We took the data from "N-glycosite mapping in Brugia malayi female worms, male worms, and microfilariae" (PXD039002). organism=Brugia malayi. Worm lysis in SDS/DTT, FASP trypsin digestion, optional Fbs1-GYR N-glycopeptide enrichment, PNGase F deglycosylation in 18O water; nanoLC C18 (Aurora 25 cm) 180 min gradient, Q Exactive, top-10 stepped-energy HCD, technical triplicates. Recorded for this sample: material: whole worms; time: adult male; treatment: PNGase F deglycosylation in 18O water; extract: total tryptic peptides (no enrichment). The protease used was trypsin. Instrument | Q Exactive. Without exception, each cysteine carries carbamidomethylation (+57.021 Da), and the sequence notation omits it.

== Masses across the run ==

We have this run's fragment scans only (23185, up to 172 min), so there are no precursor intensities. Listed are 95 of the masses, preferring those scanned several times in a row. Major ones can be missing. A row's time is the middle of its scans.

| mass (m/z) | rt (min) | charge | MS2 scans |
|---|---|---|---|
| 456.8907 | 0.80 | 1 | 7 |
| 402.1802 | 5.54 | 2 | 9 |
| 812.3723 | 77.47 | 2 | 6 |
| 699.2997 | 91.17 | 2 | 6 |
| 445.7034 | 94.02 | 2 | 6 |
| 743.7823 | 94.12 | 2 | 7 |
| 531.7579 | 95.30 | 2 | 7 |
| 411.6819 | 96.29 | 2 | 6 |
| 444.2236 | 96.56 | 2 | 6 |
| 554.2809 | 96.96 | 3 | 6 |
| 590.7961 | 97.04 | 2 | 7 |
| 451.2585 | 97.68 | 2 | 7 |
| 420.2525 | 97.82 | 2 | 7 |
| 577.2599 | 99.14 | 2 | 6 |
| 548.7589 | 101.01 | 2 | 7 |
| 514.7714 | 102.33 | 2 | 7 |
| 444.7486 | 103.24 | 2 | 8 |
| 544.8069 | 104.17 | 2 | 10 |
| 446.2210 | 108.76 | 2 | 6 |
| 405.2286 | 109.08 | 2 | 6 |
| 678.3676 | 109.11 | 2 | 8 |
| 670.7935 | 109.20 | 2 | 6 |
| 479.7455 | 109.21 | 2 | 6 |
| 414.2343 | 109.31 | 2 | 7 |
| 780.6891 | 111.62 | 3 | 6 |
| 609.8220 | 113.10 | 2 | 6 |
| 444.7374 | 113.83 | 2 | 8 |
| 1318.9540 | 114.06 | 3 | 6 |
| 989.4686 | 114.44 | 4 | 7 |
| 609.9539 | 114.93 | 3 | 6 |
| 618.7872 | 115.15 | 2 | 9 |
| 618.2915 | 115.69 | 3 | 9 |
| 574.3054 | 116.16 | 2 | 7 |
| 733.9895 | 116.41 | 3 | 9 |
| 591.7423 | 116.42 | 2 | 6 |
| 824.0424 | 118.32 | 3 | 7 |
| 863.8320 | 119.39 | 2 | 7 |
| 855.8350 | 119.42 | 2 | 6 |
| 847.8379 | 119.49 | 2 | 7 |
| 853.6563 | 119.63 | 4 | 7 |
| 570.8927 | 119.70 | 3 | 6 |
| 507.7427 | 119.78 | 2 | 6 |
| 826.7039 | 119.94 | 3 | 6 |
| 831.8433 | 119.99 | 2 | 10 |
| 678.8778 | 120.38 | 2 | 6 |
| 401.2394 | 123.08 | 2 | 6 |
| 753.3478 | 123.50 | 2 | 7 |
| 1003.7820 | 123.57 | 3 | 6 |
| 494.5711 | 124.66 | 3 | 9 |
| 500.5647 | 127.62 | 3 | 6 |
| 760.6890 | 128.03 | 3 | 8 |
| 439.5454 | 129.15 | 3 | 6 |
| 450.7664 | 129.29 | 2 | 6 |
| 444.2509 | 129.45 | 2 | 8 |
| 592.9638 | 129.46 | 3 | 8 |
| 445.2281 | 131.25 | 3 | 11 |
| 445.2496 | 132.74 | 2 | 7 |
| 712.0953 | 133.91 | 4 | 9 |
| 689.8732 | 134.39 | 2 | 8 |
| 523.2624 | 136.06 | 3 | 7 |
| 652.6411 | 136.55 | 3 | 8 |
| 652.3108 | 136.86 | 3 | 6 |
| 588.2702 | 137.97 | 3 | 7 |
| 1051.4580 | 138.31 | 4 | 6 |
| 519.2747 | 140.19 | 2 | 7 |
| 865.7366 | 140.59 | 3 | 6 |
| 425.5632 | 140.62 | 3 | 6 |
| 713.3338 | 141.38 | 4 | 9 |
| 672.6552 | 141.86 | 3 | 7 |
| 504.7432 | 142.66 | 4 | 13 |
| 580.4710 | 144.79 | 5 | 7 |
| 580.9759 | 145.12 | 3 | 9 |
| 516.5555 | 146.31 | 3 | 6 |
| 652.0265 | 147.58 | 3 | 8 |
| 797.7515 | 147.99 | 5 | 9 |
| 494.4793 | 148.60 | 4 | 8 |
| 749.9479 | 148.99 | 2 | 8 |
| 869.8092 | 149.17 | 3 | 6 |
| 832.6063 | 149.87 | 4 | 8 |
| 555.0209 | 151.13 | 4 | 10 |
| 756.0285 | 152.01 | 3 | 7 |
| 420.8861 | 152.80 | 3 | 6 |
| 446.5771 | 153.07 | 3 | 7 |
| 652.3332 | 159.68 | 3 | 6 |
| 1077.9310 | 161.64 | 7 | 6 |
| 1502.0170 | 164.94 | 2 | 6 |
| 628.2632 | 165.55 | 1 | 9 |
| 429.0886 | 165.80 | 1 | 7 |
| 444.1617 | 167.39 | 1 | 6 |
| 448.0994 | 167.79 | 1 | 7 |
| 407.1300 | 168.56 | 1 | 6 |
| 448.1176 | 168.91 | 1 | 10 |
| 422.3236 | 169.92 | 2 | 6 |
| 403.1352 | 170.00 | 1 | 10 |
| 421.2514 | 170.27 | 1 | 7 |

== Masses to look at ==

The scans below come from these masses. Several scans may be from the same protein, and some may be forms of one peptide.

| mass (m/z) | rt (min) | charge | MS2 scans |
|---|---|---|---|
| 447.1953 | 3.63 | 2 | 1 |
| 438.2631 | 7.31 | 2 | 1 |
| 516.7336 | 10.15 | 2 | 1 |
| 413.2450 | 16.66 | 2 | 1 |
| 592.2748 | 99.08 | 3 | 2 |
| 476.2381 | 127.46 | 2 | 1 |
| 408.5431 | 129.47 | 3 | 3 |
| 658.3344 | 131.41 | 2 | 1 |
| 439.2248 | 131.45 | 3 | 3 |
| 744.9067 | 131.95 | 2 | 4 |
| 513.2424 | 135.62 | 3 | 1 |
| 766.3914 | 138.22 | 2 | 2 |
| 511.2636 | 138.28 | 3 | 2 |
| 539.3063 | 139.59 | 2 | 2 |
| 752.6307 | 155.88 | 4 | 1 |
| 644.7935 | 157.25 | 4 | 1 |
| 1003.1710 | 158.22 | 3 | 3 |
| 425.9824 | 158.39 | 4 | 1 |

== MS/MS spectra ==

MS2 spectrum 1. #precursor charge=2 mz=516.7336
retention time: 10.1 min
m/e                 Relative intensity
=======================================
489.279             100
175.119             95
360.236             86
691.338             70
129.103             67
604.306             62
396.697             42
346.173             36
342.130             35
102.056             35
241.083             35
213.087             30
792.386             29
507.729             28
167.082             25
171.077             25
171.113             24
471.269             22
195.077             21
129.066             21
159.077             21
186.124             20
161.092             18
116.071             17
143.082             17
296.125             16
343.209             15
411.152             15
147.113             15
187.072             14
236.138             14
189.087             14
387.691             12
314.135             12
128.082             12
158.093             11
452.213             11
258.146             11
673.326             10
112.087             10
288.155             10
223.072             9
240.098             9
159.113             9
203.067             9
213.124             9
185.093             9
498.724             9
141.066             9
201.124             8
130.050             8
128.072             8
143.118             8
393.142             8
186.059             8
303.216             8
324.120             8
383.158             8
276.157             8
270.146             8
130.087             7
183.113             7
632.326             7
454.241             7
Putative IDs:
- (-17.03)-QETSDEGKR [very strong, 99%]
Peaks accounted for: 175.119 is y_1 +R | 303.216 is y_2 +K | 360.236 is y_3 +G | 489.279 is y_4 +E | 604.306 is y_5 +D | 691.338 is y_6 +S | 346.173 is y_6++ | 792.386 is y_7 +T | 396.697 is y_7++ | 241.083 is b_2 +(-17.03)-QE | 342.130 is b_3 +T | 158.093 is y_1-NH3 | 343.209 is y_3-NH3 | 471.269 is y_4-H2O | 236.138 is y_4-H2O++ | 673.326 is y_6-H2O | 387.691 is y_7-H2O++ | 452.213 is y_8-H2O++ | 223.072 is b_2-H2O | 324.120 is b_3-H2O | 411.152 is b_4-H2O | 213.087 is a_2 | 314.135 is a_3 | 507.729 is parent-H2O++ | 159.077 is EG-CO internal | 161.092 is TS-CO internal | 171.077 is TS-H2O internal | 186.124 is GK internal | 187.072 is EG internal | 189.087 is TS internal | 203.067 is SD internal | 102.056 is imm E | 112.087 is imm R-NH3

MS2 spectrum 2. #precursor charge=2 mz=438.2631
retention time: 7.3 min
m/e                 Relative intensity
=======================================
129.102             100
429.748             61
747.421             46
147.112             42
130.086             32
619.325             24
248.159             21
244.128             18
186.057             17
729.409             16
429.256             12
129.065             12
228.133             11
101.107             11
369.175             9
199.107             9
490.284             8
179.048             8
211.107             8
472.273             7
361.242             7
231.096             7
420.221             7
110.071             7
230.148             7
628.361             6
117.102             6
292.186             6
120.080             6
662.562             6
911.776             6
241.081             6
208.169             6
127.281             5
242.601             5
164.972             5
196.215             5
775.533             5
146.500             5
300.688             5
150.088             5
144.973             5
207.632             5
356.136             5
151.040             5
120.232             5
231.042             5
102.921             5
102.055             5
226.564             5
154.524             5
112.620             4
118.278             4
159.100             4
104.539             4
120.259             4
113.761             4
Putative IDs:
- KKEELTK [very strong, 99%]
Peaks accounted for: 147.112 is y_1 +K | 248.159 is y_2 +T | 361.242 is y_3 +L | 490.284 is y_4 +E | 619.325 is y_5 +E | 747.421 is y_6 +K | 628.361 is b_5 | 729.409 is b_6 +T | 129.102 is y_1-H2O | 130.086 is y_1-NH3 | 230.148 is y_2-H2O | 472.273 is y_4-H2O | 101.107 is a_1 | 429.256 is parent-H2O++ | 429.748 is parent-NH3++ | 102.055 is imm E

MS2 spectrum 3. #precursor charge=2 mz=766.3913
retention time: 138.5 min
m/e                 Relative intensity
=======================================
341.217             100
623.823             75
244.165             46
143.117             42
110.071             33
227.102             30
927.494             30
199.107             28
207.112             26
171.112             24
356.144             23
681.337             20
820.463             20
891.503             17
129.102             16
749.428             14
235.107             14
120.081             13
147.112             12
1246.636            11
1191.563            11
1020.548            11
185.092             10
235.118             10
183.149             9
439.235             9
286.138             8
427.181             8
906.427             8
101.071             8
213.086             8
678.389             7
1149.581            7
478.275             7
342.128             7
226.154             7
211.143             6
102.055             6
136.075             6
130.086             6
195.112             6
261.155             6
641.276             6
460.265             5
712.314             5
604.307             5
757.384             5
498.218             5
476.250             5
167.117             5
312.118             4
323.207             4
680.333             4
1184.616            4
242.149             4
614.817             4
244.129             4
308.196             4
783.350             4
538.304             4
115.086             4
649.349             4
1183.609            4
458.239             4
Putative IDs:
- GLDPEEAAASIHPPK [very strong, 99%]
Peaks accounted for: 147.112 is y_1 +K | 244.165 is y_2 +P | 341.217 is y_3 +P | 478.275 is y_4 +H | 678.389 is y_6 +SI | 749.428 is y_7 +A | 820.463 is y_8 +A | 891.503 is y_9 +A | 1020.548 is y_10 +E | 1149.581 is y_11 +E | 1246.636 is y_12 +P | 623.823 is y_12++ | 681.337 is y_13++ +D | 171.112 is b_2 +GL | 286.138 is b_3 +D | 641.276 is b_6 +PEE | 712.314 is b_7 +A | 783.350 is b_8 +A | 1191.563 is b_12 | 129.102 is y_1-H2O | 130.086 is y_1-NH3 | 226.154 is y_2-H2O | 323.207 is y_3-H2O | 460.265 is y_4-H2O | 614.817 is y_12-H2O++ | 143.117 is a_2 | 757.384 is parent-H2O++ | 167.117 is PP-CO internal | 185.092 is DP-CO internal | 195.112 is PP internal | 199.107 is PE-CO internal | 213.086 is DP internal | 227.102 is PE internal | 235.118 is HP internal | 342.128 is DPE internal | 356.144 is PEE internal | 427.181 is PEEA internal | 498.218 is PEEAA internal | 102.055 is imm E | 110.071 is imm H
Further peaks fit a co-eluting peptide: SFLGAQPPIMVENK (2+, m/z 765.90): 235.107 is b_2 | 261.155 is y_2 | 476.250 is b_5 | 604.307 is b_6 | 927.494 is y_8 | 1183.609 is y_11

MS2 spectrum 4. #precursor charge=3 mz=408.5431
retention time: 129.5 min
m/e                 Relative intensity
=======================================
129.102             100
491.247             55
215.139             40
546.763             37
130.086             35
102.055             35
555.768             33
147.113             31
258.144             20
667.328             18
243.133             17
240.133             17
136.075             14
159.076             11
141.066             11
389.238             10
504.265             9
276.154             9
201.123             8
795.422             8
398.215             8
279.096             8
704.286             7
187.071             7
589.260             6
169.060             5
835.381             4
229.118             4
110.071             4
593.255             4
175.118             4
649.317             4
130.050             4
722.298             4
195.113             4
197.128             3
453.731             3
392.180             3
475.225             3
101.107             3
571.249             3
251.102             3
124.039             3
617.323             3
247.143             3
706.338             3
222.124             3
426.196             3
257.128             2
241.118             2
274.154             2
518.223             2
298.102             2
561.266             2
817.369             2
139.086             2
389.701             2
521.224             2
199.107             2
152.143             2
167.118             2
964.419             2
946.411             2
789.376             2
Putative IDs:
- LEGEKYDLEK [very strong, 99%]
Peaks accounted for: 147.113 is y_1 +K | 276.154 is y_2 +E | 389.238 is y_3 +L | 504.265 is y_4 +D | 667.328 is y_5 +Y | 795.422 is y_6 +K | 398.215 is y_6++ | 491.247 is y_8++ +GE | 555.768 is y_9++ +E | 243.133 is b_2 +LE | 835.381 is b_7 | 129.102 is y_1-H2O | 130.086 is y_1-NH3 | 258.144 is y_2-H2O | 649.317 is y_5-H2O | 389.701 is y_6-NH3++ | 453.731 is y_7-H2O++ | 546.763 is y_9-H2O++ | 817.369 is b_7-H2O | 215.139 is a_2 | 159.076 is EG-CO internal | 169.060 is EG-H2O internal | 187.071 is EG internal | 201.123 is DL-CO internal | 229.118 is DL internal | 251.102 is YD-CO internal | 279.096 is YD internal | 392.180 is YDL internal | 521.224 is YDLE internal | 101.107 is imm K | 102.055 is imm E | 136.075 is imm Y

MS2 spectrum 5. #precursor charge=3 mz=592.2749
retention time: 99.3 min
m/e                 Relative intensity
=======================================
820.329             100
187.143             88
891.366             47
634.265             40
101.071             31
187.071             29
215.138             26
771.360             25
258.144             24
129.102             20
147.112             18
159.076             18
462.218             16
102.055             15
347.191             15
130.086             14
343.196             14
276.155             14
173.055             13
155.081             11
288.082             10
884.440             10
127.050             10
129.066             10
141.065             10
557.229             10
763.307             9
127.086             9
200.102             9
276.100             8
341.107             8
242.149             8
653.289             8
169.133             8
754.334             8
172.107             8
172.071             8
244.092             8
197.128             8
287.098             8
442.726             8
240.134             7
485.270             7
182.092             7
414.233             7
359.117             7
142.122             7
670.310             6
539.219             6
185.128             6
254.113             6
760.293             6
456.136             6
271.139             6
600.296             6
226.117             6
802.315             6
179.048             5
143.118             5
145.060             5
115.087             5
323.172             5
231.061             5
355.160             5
Putative IDs:
- TIQAADGNLAGEGDDAEK [very strong, 99%]
Peaks accounted for: 147.112 is y_1 +K | 276.155 is y_2 +E | 347.191 is y_3 +A | 462.218 is y_4 +D | 634.265 is y_6 +GD | 763.307 is y_7 +E | 820.329 is y_8 +G | 891.366 is y_9 +A | 215.138 is b_2 +TI | 343.196 is b_3 +Q | 414.233 is b_4 +A | 485.270 is b_5 +A | 600.296 is b_6 +D | 771.360 is b_8 +GN | 884.440 is b_9 +L | 129.102 is y_1-H2O | 130.086 is y_1-NH3 | 258.144 is y_2-H2O | 802.315 is y_8-H2O | 197.128 is b_2-H2O | 754.334 is b_8-NH3 | 187.143 is a_2 | 129.066 is AG internal | 145.060 is DG-CO internal | 159.076 is AD-CO internal | 172.071 is GN internal | 172.107 is QA-CO internal | 173.055 is DG internal | 185.128 is LA internal | 187.071 is AD internal | 200.102 is QA internal | 231.061 is DD internal | 242.149 is IQ internal | 244.092 is ADG internal | 271.139 is QAA internal | 287.098 is DGN internal | 288.082 is GDD internal | 359.117 is GEGD internal | 101.071 is imm Q | 102.055 is imm E

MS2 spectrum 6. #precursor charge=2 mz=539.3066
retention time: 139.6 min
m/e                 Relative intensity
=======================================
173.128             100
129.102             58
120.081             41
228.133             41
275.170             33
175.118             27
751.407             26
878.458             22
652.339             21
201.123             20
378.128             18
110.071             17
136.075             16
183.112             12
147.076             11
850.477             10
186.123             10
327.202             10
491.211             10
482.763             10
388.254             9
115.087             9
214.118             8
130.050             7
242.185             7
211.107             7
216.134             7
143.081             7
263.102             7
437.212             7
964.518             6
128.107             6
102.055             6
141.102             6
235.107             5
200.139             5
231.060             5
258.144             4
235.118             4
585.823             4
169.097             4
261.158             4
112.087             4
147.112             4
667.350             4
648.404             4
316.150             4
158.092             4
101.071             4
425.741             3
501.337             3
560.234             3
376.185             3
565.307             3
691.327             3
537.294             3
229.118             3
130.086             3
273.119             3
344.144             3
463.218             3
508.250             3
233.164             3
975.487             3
Putative IDs:
- INVVSKFDR [very strong, 99%]
Peaks accounted for: 175.118 is y_1 +R | 437.212 is y_3 +FD | 565.307 is y_4 +K | 652.339 is y_5 +S | 751.407 is y_6 +V | 850.477 is y_7 +V | 425.741 is y_7++ | 964.518 is y_8 +N | 482.763 is y_8++ | 228.133 is b_2 +IN | 327.202 is b_3 +V | 158.092 is y_1-NH3 | 273.119 is y_2-NH3 | 211.107 is b_2-NH3 | 200.139 is a_2 | 112.087 is imm R-NH3 | 120.081 is imm F

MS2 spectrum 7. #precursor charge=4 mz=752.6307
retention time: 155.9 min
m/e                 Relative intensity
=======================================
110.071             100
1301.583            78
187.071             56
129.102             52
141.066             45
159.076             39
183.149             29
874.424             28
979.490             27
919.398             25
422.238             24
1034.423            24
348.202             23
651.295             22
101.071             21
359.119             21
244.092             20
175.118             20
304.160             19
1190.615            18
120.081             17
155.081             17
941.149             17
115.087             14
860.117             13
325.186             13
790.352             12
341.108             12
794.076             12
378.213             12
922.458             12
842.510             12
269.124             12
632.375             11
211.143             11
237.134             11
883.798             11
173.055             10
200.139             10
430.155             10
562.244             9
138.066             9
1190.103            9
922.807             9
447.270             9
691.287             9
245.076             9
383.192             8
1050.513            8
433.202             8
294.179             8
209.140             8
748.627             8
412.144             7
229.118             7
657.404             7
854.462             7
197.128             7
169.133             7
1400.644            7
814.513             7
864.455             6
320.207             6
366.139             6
Putative IDs:
- ADGDAAKPPVQPIPLHVPGIDEVEEEER [very strong, 99%]
Peaks accounted for: 175.118 is y_1 +R | 304.160 is y_2 +E | 433.202 is y_3 +E | 562.244 is y_4 +E | 691.287 is y_5 +E | 790.352 is y_6 +V | 919.398 is y_7 +E | 1034.423 is y_8 +D | 1301.583 is y_11 +PGI | 651.295 is y_11++ | 1400.644 is y_12 +V | 874.424 is y_15++ +PLH | 979.490 is y_17++ +PI | 1190.103 is y_21++ | 860.117 is y_23+++ +AK | 883.798 is y_24+++ +A | 941.149 is y_26+++ +GD | 187.071 is b_2 +AD | 244.092 is b_3 +G | 359.119 is b_4 +D | 430.155 is b_5 +A | 922.458 is b_10 | 1050.513 is b_11 +Q | 341.108 is b_4-H2O | 412.144 is b_5-H2O | 159.076 is a_2 | 155.081 is PG internal | 169.133 is PV-CO internal | 173.055 is DG internal | 183.149 is PI-CO internal | 197.128 is PV internal | 200.139 is AK internal | 209.140 is HV-CO internal | 211.143 is PI internal | 229.118 is ID internal | 237.134 is HV internal | 245.076 is DE internal | 294.179 is PPV internal | 325.186 is PVQ internal | 348.202 is PLH internal | 383.192 is PGID internal | 422.238 is PPVQ internal | 447.270 is PLHV internal | 632.375 is PPVQPI internal | 657.404 is PIPLHV internal | 101.071 is imm Q | 110.071 is imm H | 1190.615 is y_21++ M+1

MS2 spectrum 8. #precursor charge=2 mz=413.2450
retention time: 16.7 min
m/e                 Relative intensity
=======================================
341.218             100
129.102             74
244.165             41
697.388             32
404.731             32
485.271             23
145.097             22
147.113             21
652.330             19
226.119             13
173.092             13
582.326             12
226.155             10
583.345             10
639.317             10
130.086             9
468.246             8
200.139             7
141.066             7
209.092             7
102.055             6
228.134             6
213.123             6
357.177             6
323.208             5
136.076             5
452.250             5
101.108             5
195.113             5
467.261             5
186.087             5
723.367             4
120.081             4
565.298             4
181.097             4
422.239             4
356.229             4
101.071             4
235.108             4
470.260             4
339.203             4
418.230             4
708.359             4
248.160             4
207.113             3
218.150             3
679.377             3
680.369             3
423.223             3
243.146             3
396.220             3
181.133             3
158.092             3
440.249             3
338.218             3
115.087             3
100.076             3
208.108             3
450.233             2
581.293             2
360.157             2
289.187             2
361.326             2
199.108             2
Putative IDs:
- KNLEPPK [very strong, 99%]
Peaks accounted for: 147.113 is y_1 +K | 244.165 is y_2 +P | 341.218 is y_3 +P | 470.260 is y_4 +E | 583.345 is y_5 +L | 697.388 is y_6 +N | 243.146 is b_2 +KN | 356.229 is b_3 +L | 485.271 is b_4 +E | 582.326 is b_5 +P | 679.377 is b_6 +P | 129.102 is y_1-H2O | 130.086 is y_1-NH3 | 226.155 is y_2-H2O | 323.208 is y_3-H2O | 452.250 is y_4-H2O | 226.119 is b_2-NH3 | 338.218 is b_3-H2O | 339.203 is b_3-NH3 | 467.261 is b_4-H2O | 468.246 is b_4-NH3 | 565.298 is b_5-NH3 | 101.108 is a_1 | 404.731 is parent-NH3++ | 195.113 is PP internal | 200.139 is NL-CO internal | 228.134 is NL internal | 357.177 is NLE internal | 102.055 is imm E

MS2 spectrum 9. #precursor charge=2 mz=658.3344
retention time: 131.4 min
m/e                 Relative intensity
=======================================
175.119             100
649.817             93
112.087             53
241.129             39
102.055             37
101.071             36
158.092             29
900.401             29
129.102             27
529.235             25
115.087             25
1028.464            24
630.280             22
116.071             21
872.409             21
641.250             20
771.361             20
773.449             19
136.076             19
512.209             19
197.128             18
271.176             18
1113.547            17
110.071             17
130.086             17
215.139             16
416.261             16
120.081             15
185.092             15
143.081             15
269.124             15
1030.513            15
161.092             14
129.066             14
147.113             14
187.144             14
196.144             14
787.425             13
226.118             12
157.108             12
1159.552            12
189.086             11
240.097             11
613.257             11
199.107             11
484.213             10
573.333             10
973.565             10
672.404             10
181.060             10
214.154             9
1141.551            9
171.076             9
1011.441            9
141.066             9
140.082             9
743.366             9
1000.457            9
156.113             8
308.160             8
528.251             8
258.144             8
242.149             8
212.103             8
Putative IDs:
- RENEELEQIR [very strong, 99%]
Peaks accounted for: 175.119 is y_1 +R | 416.261 is y_3 +QI | 787.425 is y_6 +ELE | 1030.513 is y_8 +NE | 1159.552 is y_9 +E | 529.235 is b_4 | 771.361 is b_6 +EL | 900.401 is b_7 +E | 1028.464 is b_8 +Q | 1141.551 is b_9 +I | 157.108 is y_1-H2O | 158.092 is y_1-NH3 | 271.176 is y_2-NH3 | 269.124 is b_2-NH3 | 512.209 is b_4-NH3 | 641.250 is b_5-NH3 | 1011.441 is b_8-NH3 | 743.366 is a_6 | 872.409 is a_7 | 1113.547 is a_9 | 649.817 is parent-NH3++ | 101.071 is imm Q | 102.055 is imm E | 112.087 is imm R-NH3

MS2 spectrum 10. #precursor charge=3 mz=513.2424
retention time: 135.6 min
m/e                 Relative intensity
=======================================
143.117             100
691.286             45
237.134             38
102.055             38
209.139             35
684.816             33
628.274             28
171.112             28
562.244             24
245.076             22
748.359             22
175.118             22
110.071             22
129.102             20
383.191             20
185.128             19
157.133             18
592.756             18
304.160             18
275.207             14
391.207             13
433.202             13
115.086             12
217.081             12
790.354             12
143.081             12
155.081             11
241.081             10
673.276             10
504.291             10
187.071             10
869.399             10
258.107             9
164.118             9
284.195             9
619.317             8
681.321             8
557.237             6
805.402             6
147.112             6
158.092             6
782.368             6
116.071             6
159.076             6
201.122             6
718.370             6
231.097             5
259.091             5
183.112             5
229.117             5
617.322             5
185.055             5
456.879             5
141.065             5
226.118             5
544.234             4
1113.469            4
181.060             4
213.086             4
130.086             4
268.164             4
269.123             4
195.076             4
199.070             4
Against scan 7, this peptide measures about 1469.79 Da lighter. The peaks in common include that scan's y_1, y_2, y_3, y_4, y_5 and y_6.
Putative IDs:
- HVPGIDEVEEEER [very strong, 99%]
Peaks accounted for: 175.118 is y_1 +R | 304.160 is y_2 +E | 433.202 is y_3 +E | 562.244 is y_4 +E | 691.286 is y_5 +E | 790.354 is y_6 +V | 237.134 is b_2 +HV | 391.207 is b_4 +PG | 504.291 is b_5 +I | 619.317 is b_6 +D | 748.359 is b_7 +E | 158.092 is y_1-NH3 | 544.234 is y_4-H2O | 673.276 is y_5-H2O | 209.139 is a_2 | 268.164 is PGI internal | 383.191 is PGID internal | 102.055 is imm E | 110.071 is imm H

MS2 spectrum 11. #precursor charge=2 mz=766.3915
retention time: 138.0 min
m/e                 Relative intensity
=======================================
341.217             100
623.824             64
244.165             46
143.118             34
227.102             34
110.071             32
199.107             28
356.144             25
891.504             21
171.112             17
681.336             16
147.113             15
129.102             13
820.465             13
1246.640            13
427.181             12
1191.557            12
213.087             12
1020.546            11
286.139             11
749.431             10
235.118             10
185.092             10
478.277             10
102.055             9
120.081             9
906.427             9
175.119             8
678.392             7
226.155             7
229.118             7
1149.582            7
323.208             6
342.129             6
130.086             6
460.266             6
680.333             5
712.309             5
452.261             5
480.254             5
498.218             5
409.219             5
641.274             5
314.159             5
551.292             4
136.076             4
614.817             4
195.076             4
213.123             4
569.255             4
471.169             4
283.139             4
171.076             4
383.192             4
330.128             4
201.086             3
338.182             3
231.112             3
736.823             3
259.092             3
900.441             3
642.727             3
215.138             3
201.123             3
The same precursor as scan 3. The peaks in common include that scan's y_7, y_8, y_9, y_10, y_11, y_12, y_12++ and y_13++.
Putative IDs:
- GLDPEEAAASIHPPK [very strong, 99%]
Peaks accounted for: 147.113 is y_1 +K | 244.165 is y_2 +P | 341.217 is y_3 +P | 478.277 is y_4 +H | 678.392 is y_6 +SI | 749.431 is y_7 +A | 820.465 is y_8 +A | 891.504 is y_9 +A | 1020.546 is y_10 +E | 1149.582 is y_11 +E | 1246.640 is y_12 +P | 623.824 is y_12++ | 681.336 is y_13++ +D | 171.112 is b_2 +GL | 286.139 is b_3 +D | 383.192 is b_4 +P | 641.274 is b_6 +EE | 712.309 is b_7 +A | 1191.557 is b_12 | 129.102 is y_1-H2O | 130.086 is y_1-NH3 | 226.155 is y_2-H2O | 323.208 is y_3-H2O | 460.266 is y_4-H2O | 614.817 is y_12-H2O++ | 143.118 is a_2 | 185.092 is DP-CO internal | 199.107 is PE-CO internal | 201.086 is EA internal | 201.123 is SI internal | 213.087 is DP internal | 227.102 is PE internal | 229.118 is LD internal | 235.118 is HP internal | 259.092 is EE internal | 330.128 is EEA internal | 338.182 is SIH internal | 342.129 is DPE internal | 356.144 is PEE internal | 409.219 is ASIH internal | 427.181 is PEEA internal | 471.169 is DPEE internal | 498.218 is PEEAA internal | 569.255 is PEEAAA internal | 102.055 is imm E | 110.071 is imm H

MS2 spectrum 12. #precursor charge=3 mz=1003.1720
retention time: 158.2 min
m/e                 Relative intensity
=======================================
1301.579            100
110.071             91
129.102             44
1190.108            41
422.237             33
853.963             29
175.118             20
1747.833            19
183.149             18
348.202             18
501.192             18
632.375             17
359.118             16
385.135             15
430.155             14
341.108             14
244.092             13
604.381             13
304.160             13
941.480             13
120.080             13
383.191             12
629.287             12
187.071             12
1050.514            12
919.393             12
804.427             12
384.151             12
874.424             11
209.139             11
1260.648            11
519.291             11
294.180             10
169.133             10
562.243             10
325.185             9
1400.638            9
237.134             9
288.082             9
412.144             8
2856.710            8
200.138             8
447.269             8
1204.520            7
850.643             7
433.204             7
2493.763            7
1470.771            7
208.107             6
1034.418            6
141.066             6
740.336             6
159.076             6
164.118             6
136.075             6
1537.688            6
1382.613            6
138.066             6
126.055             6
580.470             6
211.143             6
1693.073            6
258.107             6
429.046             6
The same neutral mass as scan 7, in a different charge state, but 2 min later. Recurring here: that scan's y_3, y_4, y_7, y_8, y_11, y_12, y_15++ and y_21++.
Putative IDs:
- ADGDAAKPPVQPIPLHVPGIDEVEEEER [very strong, 99%]
Peaks accounted for: 175.118 is y_1 +R | 304.160 is y_2 +E | 433.204 is y_3 +E | 562.243 is y_4 +E | 919.393 is y_7 +EVE | 1034.418 is y_8 +D | 1204.520 is y_10 +GI | 1301.579 is y_11 +P | 1400.638 is y_12 +V | 1537.688 is y_13 +H | 1747.833 is y_15 +PL | 874.424 is y_15++ | 1190.108 is y_21++ | 187.071 is b_2 +AD | 244.092 is b_3 +G | 359.118 is b_4 +D | 430.155 is b_5 +A | 501.192 is b_6 +A | 629.287 is b_7 +K | 1050.514 is b_11 | 1260.648 is b_13 +PI | 1470.771 is b_15 +PL | 804.427 is b_16++ +H | 853.963 is b_17++ +V | 341.108 is b_4-H2O | 412.144 is b_5-H2O | 159.076 is a_2 | 183.149 is PI-CO internal | 200.138 is AK internal | 209.139 is HV-CO internal | 211.143 is PI internal | 237.134 is HV internal | 258.107 is DAA internal | 288.082 is DGD internal | 294.180 is PPV internal | 325.185 is PVQ internal | 348.202 is PLH internal | 383.191 is PGID internal | 422.237 is PPVQ internal | 447.269 is PLHV internal | 519.291 is PPVQP internal | 632.375 is PPVQPI internal | 110.071 is imm H

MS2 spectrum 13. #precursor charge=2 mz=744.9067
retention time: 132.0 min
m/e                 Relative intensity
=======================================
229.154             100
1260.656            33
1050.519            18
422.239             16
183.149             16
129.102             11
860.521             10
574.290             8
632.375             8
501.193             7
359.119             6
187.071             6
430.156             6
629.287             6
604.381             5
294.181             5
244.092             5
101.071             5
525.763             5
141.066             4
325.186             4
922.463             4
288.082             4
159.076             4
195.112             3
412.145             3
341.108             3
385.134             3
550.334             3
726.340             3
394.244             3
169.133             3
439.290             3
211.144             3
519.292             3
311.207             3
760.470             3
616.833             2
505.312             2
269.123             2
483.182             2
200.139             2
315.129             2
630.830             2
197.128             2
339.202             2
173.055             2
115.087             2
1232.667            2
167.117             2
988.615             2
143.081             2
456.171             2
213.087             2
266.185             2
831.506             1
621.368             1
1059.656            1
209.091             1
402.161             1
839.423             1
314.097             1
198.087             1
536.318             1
Against scan 7, this peptide measures about 1518.69 Da lighter. The peaks in common include scan 7's b_2, b_3, b_4, b_5, b_10 and b_11.
Putative IDs:
- ADGDAAKPPVQPIPL [very strong, 99%]
Peaks accounted for: 229.154 is y_2 +PL | 439.290 is y_4 +PI | 860.521 is y_8 | 988.615 is y_9 +K | 1059.656 is y_10 +A | 187.071 is b_2 +AD | 244.092 is b_3 +G | 359.119 is b_4 +D | 430.156 is b_5 +A | 501.193 is b_6 +A | 629.287 is b_7 +K | 726.340 is b_8 +P | 922.463 is b_10 +PV | 1050.519 is b_11 +Q | 525.763 is b_11++ | 574.290 is b_12++ +P | 1260.656 is b_13 +I | 630.830 is b_13++ | 211.144 is y_2-H2O | 341.108 is b_4-H2O | 412.145 is b_5-H2O | 483.182 is b_6-H2O | 159.076 is a_2 | 402.161 is a_5 | 1232.667 is a_13 | 115.087 is AA-CO internal | 143.081 is AA internal | 167.117 is PP-CO internal | 169.133 is PV-CO internal | 173.055 is DG internal | 195.112 is PP internal | 197.128 is PV internal | 200.139 is AK internal | 288.082 is DGD internal | 294.181 is PPV internal | 315.129 is GDAA internal | 325.186 is PVQ internal | 339.202 is QPI internal | 394.244 is AKPP internal | 422.239 is PPVQ internal | 519.292 is PPVQP internal | 632.375 is PPVQPI internal | 101.071 is imm Q

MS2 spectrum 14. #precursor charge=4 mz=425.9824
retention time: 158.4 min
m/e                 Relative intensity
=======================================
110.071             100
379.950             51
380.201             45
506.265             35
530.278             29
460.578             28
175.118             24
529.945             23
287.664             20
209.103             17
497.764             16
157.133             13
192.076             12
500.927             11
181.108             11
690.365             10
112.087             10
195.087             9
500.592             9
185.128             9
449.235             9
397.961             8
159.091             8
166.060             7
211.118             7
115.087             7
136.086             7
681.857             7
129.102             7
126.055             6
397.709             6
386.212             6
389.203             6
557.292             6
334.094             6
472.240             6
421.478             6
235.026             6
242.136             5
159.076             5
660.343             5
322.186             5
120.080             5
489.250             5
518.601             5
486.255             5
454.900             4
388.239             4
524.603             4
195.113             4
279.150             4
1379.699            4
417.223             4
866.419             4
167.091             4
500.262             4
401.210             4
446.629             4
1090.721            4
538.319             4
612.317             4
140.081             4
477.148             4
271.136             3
Putative IDs:
- IAHGTARPPPEWGRR [strong, 95%]
Peaks accounted for: 175.118 is y_1 +R | 388.239 is y_3 +GR | 287.664 is y_4++ +W | 449.235 is y_7++ +PPE | 497.764 is y_8++ +P | 690.365 is y_12++ | 460.578 is y_12+++ | 506.265 is y_13+++ +H | 379.950 is y_13++++ | 529.945 is y_14+++ +A | 397.709 is y_14++++ | 185.128 is b_2 +IA | 322.186 is b_3 +H | 557.292 is y_4-NH3 | 279.150 is y_4-NH3++ | 489.250 is y_8-NH3++ | 681.857 is y_12-NH3++ | 157.133 is a_2 | 421.478 is parent-H2O++++ | 159.076 is GT internal | 167.091 is HG-CO internal | 181.108 is AH-CO internal | 195.087 is HG internal | 195.113 is PP internal | 209.103 is AH internal | 386.212 is GTAR internal | 110.071 is imm H | 112.087 is imm R-NH3 | 159.091 is imm W | 380.201 is y_13++++ M+1 | 397.961 is y_14++++ M+1 | 530.278 is y_14+++ M+1

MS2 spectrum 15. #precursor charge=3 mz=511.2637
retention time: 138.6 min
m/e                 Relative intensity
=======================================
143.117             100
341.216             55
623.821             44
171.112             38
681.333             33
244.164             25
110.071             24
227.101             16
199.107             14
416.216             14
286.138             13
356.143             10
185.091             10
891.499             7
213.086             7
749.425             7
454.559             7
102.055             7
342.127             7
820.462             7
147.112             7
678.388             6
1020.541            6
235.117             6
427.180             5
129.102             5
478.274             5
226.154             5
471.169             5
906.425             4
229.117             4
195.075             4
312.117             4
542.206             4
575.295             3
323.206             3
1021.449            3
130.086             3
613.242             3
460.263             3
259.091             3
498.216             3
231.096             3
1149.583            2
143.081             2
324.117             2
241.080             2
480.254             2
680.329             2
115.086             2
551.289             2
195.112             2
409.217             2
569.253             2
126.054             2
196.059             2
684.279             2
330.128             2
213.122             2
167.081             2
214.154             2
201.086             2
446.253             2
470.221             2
Same neutral mass as scan 11, in a different charge state. Recurring here: scan 11's y_6, y_7, y_8, y_9, y_10, y_11, y_12++ and y_13++.
Putative IDs:
- GLDPEEAAASIHPPK [very strong, 99%]
Peaks accounted for: 147.112 is y_1 +K | 244.164 is y_2 +P | 341.216 is y_3 +P | 478.274 is y_4 +H | 678.388 is y_6 +SI | 749.425 is y_7 +A | 820.462 is y_8 +A | 891.499 is y_9 +A | 446.253 is y_9++ | 1020.541 is y_10 +E | 1149.583 is y_11 +E | 575.295 is y_11++ | 623.821 is y_12++ +P | 416.216 is y_12+++ | 681.333 is y_13++ +D | 454.559 is y_13+++ | 171.112 is b_2 +GL | 286.138 is b_3 +D | 129.102 is y_1-H2O | 130.086 is y_1-NH3 | 226.154 is y_2-H2O | 323.206 is y_3-H2O | 460.263 is y_4-H2O | 143.117 is a_2 | 115.086 is AA-CO internal | 143.081 is AA internal | 185.091 is DP-CO internal | 195.112 is PP internal | 199.107 is PE-CO internal | 201.086 is EA internal | 213.086 is DP internal | 227.101 is PE internal | 229.117 is LD internal | 231.096 is EE-CO internal | 235.117 is HP internal | 241.080 is EE-H2O internal | 259.091 is EE internal | 312.117 is EEA-H2O internal | 324.117 is DPE-H2O internal | 330.128 is EEA internal | 342.127 is DPE internal | 356.143 is PEE internal | 409.217 is ASIH internal | 427.180 is PEEA internal | 471.169 is DPEE internal | 498.216 is PEEAA internal | 569.253 is PEEAAA internal | 102.055 is imm E | 110.071 is imm H

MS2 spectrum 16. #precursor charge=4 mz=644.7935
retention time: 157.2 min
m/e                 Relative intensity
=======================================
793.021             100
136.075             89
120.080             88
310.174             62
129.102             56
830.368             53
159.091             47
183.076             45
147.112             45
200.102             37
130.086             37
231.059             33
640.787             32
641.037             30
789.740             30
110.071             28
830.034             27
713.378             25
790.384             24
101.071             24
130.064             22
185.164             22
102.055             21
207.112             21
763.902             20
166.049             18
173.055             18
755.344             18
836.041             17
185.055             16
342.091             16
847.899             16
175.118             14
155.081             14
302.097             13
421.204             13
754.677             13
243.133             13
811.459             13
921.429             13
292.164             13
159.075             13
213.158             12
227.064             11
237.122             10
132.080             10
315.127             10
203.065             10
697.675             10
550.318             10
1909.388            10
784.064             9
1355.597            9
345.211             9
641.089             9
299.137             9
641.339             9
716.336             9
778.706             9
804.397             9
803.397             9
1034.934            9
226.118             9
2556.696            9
Putative IDs:
- AQDDASFFDKRPEDSEWLEYK [strong, 90%]
Peaks accounted for: 147.112 is y_1 +K | 310.174 is y_2 +Y | 790.384 is y_12++ | 847.899 is y_13++ +D | 921.429 is y_14++ +F | 716.336 is y_17+++ +ASF | 754.677 is y_18+++ +D | 793.021 is y_19+++ +D | 200.102 is b_2 +AQ | 315.127 is b_3 +D | 129.102 is y_1-H2O | 130.086 is y_1-NH3 | 292.164 is y_2-H2O | 421.204 is y_3-H2O | 183.076 is b_2-NH3 | 159.075 is AS internal | 185.055 is DS-H2O internal | 203.065 is DS internal | 231.059 is DD internal | 243.133 is LE internal | 302.097 is DDA internal | 101.071 is imm Q | 102.055 is imm E | 120.080 is imm F | 136.075 is imm Y | 159.091 is imm W

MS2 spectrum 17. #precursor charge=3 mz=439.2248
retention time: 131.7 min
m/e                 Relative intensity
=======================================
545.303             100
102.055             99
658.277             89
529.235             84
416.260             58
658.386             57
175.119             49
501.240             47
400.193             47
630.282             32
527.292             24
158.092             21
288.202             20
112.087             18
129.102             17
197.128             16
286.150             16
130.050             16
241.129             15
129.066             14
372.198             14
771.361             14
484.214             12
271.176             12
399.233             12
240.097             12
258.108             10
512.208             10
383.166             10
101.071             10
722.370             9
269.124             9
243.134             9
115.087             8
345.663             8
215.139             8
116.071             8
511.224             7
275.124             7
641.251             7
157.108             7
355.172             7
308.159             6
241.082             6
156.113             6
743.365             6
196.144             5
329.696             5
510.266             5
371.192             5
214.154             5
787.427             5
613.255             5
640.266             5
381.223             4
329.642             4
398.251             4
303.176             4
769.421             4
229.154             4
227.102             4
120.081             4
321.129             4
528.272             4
Same neutral mass as scan 9, at another charge and at about the same time. Shared peaks include that scan's b_4, b_6, y_1, y_3 and y_6.
Putative IDs:
- RENEELEQIR [very strong, 99%]
Peaks accounted for: 175.119 is y_1 +R | 288.202 is y_2 +I | 416.260 is y_3 +Q | 545.303 is y_4 +E | 658.386 is y_5 +L | 329.696 is y_5++ | 787.427 is y_6 +E | 286.150 is b_2 +RE | 400.193 is b_3 +N | 529.235 is b_4 +E | 658.277 is b_5 +E | 329.642 is b_5++ | 771.361 is b_6 +L | 157.108 is y_1-H2O | 158.092 is y_1-NH3 | 271.176 is y_2-NH3 | 398.251 is y_3-H2O | 399.233 is y_3-NH3 | 527.292 is y_4-H2O | 528.272 is y_4-NH3 | 769.421 is y_6-H2O | 269.124 is b_2-NH3 | 383.166 is b_3-NH3 | 511.224 is b_4-H2O | 512.208 is b_4-NH3 | 640.266 is b_5-H2O | 641.251 is b_5-NH3 | 321.129 is b_5-NH3++ | 372.198 is a_3 | 501.240 is a_4 | 630.282 is a_5 | 743.365 is a_6 | 215.139 is EL-CO internal | 240.097 is EQ-H2O internal | 243.134 is EL internal | 258.108 is EQ internal | 371.192 is LEQ internal | 101.071 is imm Q | 102.055 is imm E | 112.087 is imm R-NH3

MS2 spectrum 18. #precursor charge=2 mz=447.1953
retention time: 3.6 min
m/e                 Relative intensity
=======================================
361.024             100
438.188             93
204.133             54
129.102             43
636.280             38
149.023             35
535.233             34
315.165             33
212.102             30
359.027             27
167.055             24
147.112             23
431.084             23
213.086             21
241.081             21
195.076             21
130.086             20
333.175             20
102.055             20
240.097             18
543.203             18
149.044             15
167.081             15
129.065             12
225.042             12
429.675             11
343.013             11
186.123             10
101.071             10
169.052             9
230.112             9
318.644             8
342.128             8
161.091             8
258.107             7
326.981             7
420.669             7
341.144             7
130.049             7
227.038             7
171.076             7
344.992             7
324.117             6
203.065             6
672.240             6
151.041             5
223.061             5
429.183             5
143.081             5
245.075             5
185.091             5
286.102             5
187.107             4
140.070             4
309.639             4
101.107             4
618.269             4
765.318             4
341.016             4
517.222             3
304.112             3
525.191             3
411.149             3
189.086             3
Putative IDs:
- QETSDEGK [very strong, 99%]
Peaks accounted for: 147.112 is y_1 +K | 204.133 is y_2 +G | 333.175 is y_3 +E | 535.233 is y_5 +SD | 636.280 is y_6 +T | 318.644 is y_6++ | 765.318 is y_7 +E | 258.107 is b_2 +QE | 129.102 is y_1-H2O | 130.086 is y_1-NH3 | 186.123 is y_2-H2O | 187.107 is y_2-NH3 | 315.165 is y_3-H2O | 517.222 is y_5-H2O | 618.269 is y_6-H2O | 309.639 is y_6-H2O++ | 240.097 is b_2-H2O | 241.081 is b_2-NH3 | 341.144 is b_3-H2O | 342.128 is b_3-NH3 | 543.203 is b_5-H2O | 672.240 is b_6-H2O | 101.071 is a_1 | 230.112 is a_2 | 438.188 is parent-H2O++ | 161.091 is TS-CO internal | 171.076 is TS-H2O internal | 189.086 is TS internal | 203.065 is SD internal | 245.075 is DE internal | 286.102 is TSD-H2O internal | 304.112 is TSD internal | 101.107 is imm K | 102.055 is imm E

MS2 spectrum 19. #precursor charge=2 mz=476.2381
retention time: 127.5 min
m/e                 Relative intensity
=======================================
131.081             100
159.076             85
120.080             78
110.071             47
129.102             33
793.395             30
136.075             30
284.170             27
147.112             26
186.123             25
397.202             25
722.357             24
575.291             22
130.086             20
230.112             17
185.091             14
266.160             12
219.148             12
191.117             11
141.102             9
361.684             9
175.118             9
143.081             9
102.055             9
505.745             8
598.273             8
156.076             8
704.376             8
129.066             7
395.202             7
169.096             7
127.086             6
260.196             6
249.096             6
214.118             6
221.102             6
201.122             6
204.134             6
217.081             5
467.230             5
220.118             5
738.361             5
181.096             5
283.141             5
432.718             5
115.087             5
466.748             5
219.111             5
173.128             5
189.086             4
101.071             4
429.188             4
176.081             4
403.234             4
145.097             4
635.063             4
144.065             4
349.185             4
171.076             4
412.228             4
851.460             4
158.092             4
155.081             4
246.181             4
Putative IDs:
- SAAFYQHK [very strong, 99%]
Peaks accounted for: 147.112 is y_1 +K | 284.170 is y_2 +H | 412.228 is y_3 +Q | 575.291 is y_4 +Y | 722.357 is y_5 +F | 361.684 is y_5++ | 793.395 is y_6 +A | 397.202 is y_6++ | 432.718 is y_7++ +A | 159.076 is b_2 +SA | 230.112 is b_3 +A | 129.102 is y_1-H2O | 130.086 is y_1-NH3 | 266.160 is y_2-H2O | 395.202 is y_3-NH3 | 131.081 is a_2 | 467.230 is parent-H2O++ | 115.087 is AA-CO internal | 143.081 is AA internal | 191.117 is AF-CO internal | 219.111 is AF internal | 429.188 is YQH internal | 101.071 is imm Q | 110.071 is imm H | 120.080 is imm F | 136.075 is imm Y

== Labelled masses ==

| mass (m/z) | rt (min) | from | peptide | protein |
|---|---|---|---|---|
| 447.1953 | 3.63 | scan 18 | QETSDEGK | bma-tnt-2.1 |
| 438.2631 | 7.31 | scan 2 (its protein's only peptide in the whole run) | KKEELTK | bma-rpl-35 (rests on one peptide) |
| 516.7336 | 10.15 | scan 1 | (-17.03)-QETSDEGKR | bma-tnt-2.1 |
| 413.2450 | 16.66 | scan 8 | KNLEPPK | bma-tnt-2.1 |
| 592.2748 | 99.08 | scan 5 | TIQAADGNLAGEGDDAEK | bma-tnt-2.1 |
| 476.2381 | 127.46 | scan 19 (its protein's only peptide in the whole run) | SAAFYQHK | bma-rpl-16 (rests on one peptide) |
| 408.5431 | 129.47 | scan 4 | LEGEKYDLEK | bma-tnt-2.1 |
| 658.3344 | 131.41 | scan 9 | RENEELEQIR | bma-tnt-2.1 |
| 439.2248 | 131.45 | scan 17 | RENEELEQIR | bma-tnt-2.1 |
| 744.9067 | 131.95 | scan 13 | ADGDAAKPPVQPIPL | bma-tnt-2.1 |
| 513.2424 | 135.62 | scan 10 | HVPGIDEVEEEER | bma-tnt-2.1 |
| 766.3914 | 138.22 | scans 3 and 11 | GLDPEEAAASIHPPK | bma-tnt-2.1 |
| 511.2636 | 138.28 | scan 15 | GLDPEEAAASIHPPK | bma-tnt-2.1 |
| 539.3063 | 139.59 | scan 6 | INVVSKFDR | bma-tnt-2.1 |
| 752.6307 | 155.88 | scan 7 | ADGDAAKPPVQPIPLHVPGIDEVEEEER | bma-tnt-2.1 |
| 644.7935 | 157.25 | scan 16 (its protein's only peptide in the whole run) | AQDDASFFDKRPEDSEWLEYK | Bm9047 (A0A0K0JXX0) (rests on one peptide) |
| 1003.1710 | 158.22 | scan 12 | ADGDAAKPPVQPIPLHVPGIDEVEEEER | bma-tnt-2.1 |
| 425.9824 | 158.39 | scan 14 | IAHGTARPPPEWGRR | bma-tnt-2.1 |

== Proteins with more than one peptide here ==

- Scans 1, 3, 4, 5, 6, 7, 8, 9, 10, 11, 12, 13, 14, 15, 17 and 18: 12 peptides of Bm4284, isoform b (bma-tnt-2.1, A0A0H5S7W2). These scans cover residues 200-208, 247-256, 284-307, 332-362 and 369-414 of its 448 residues.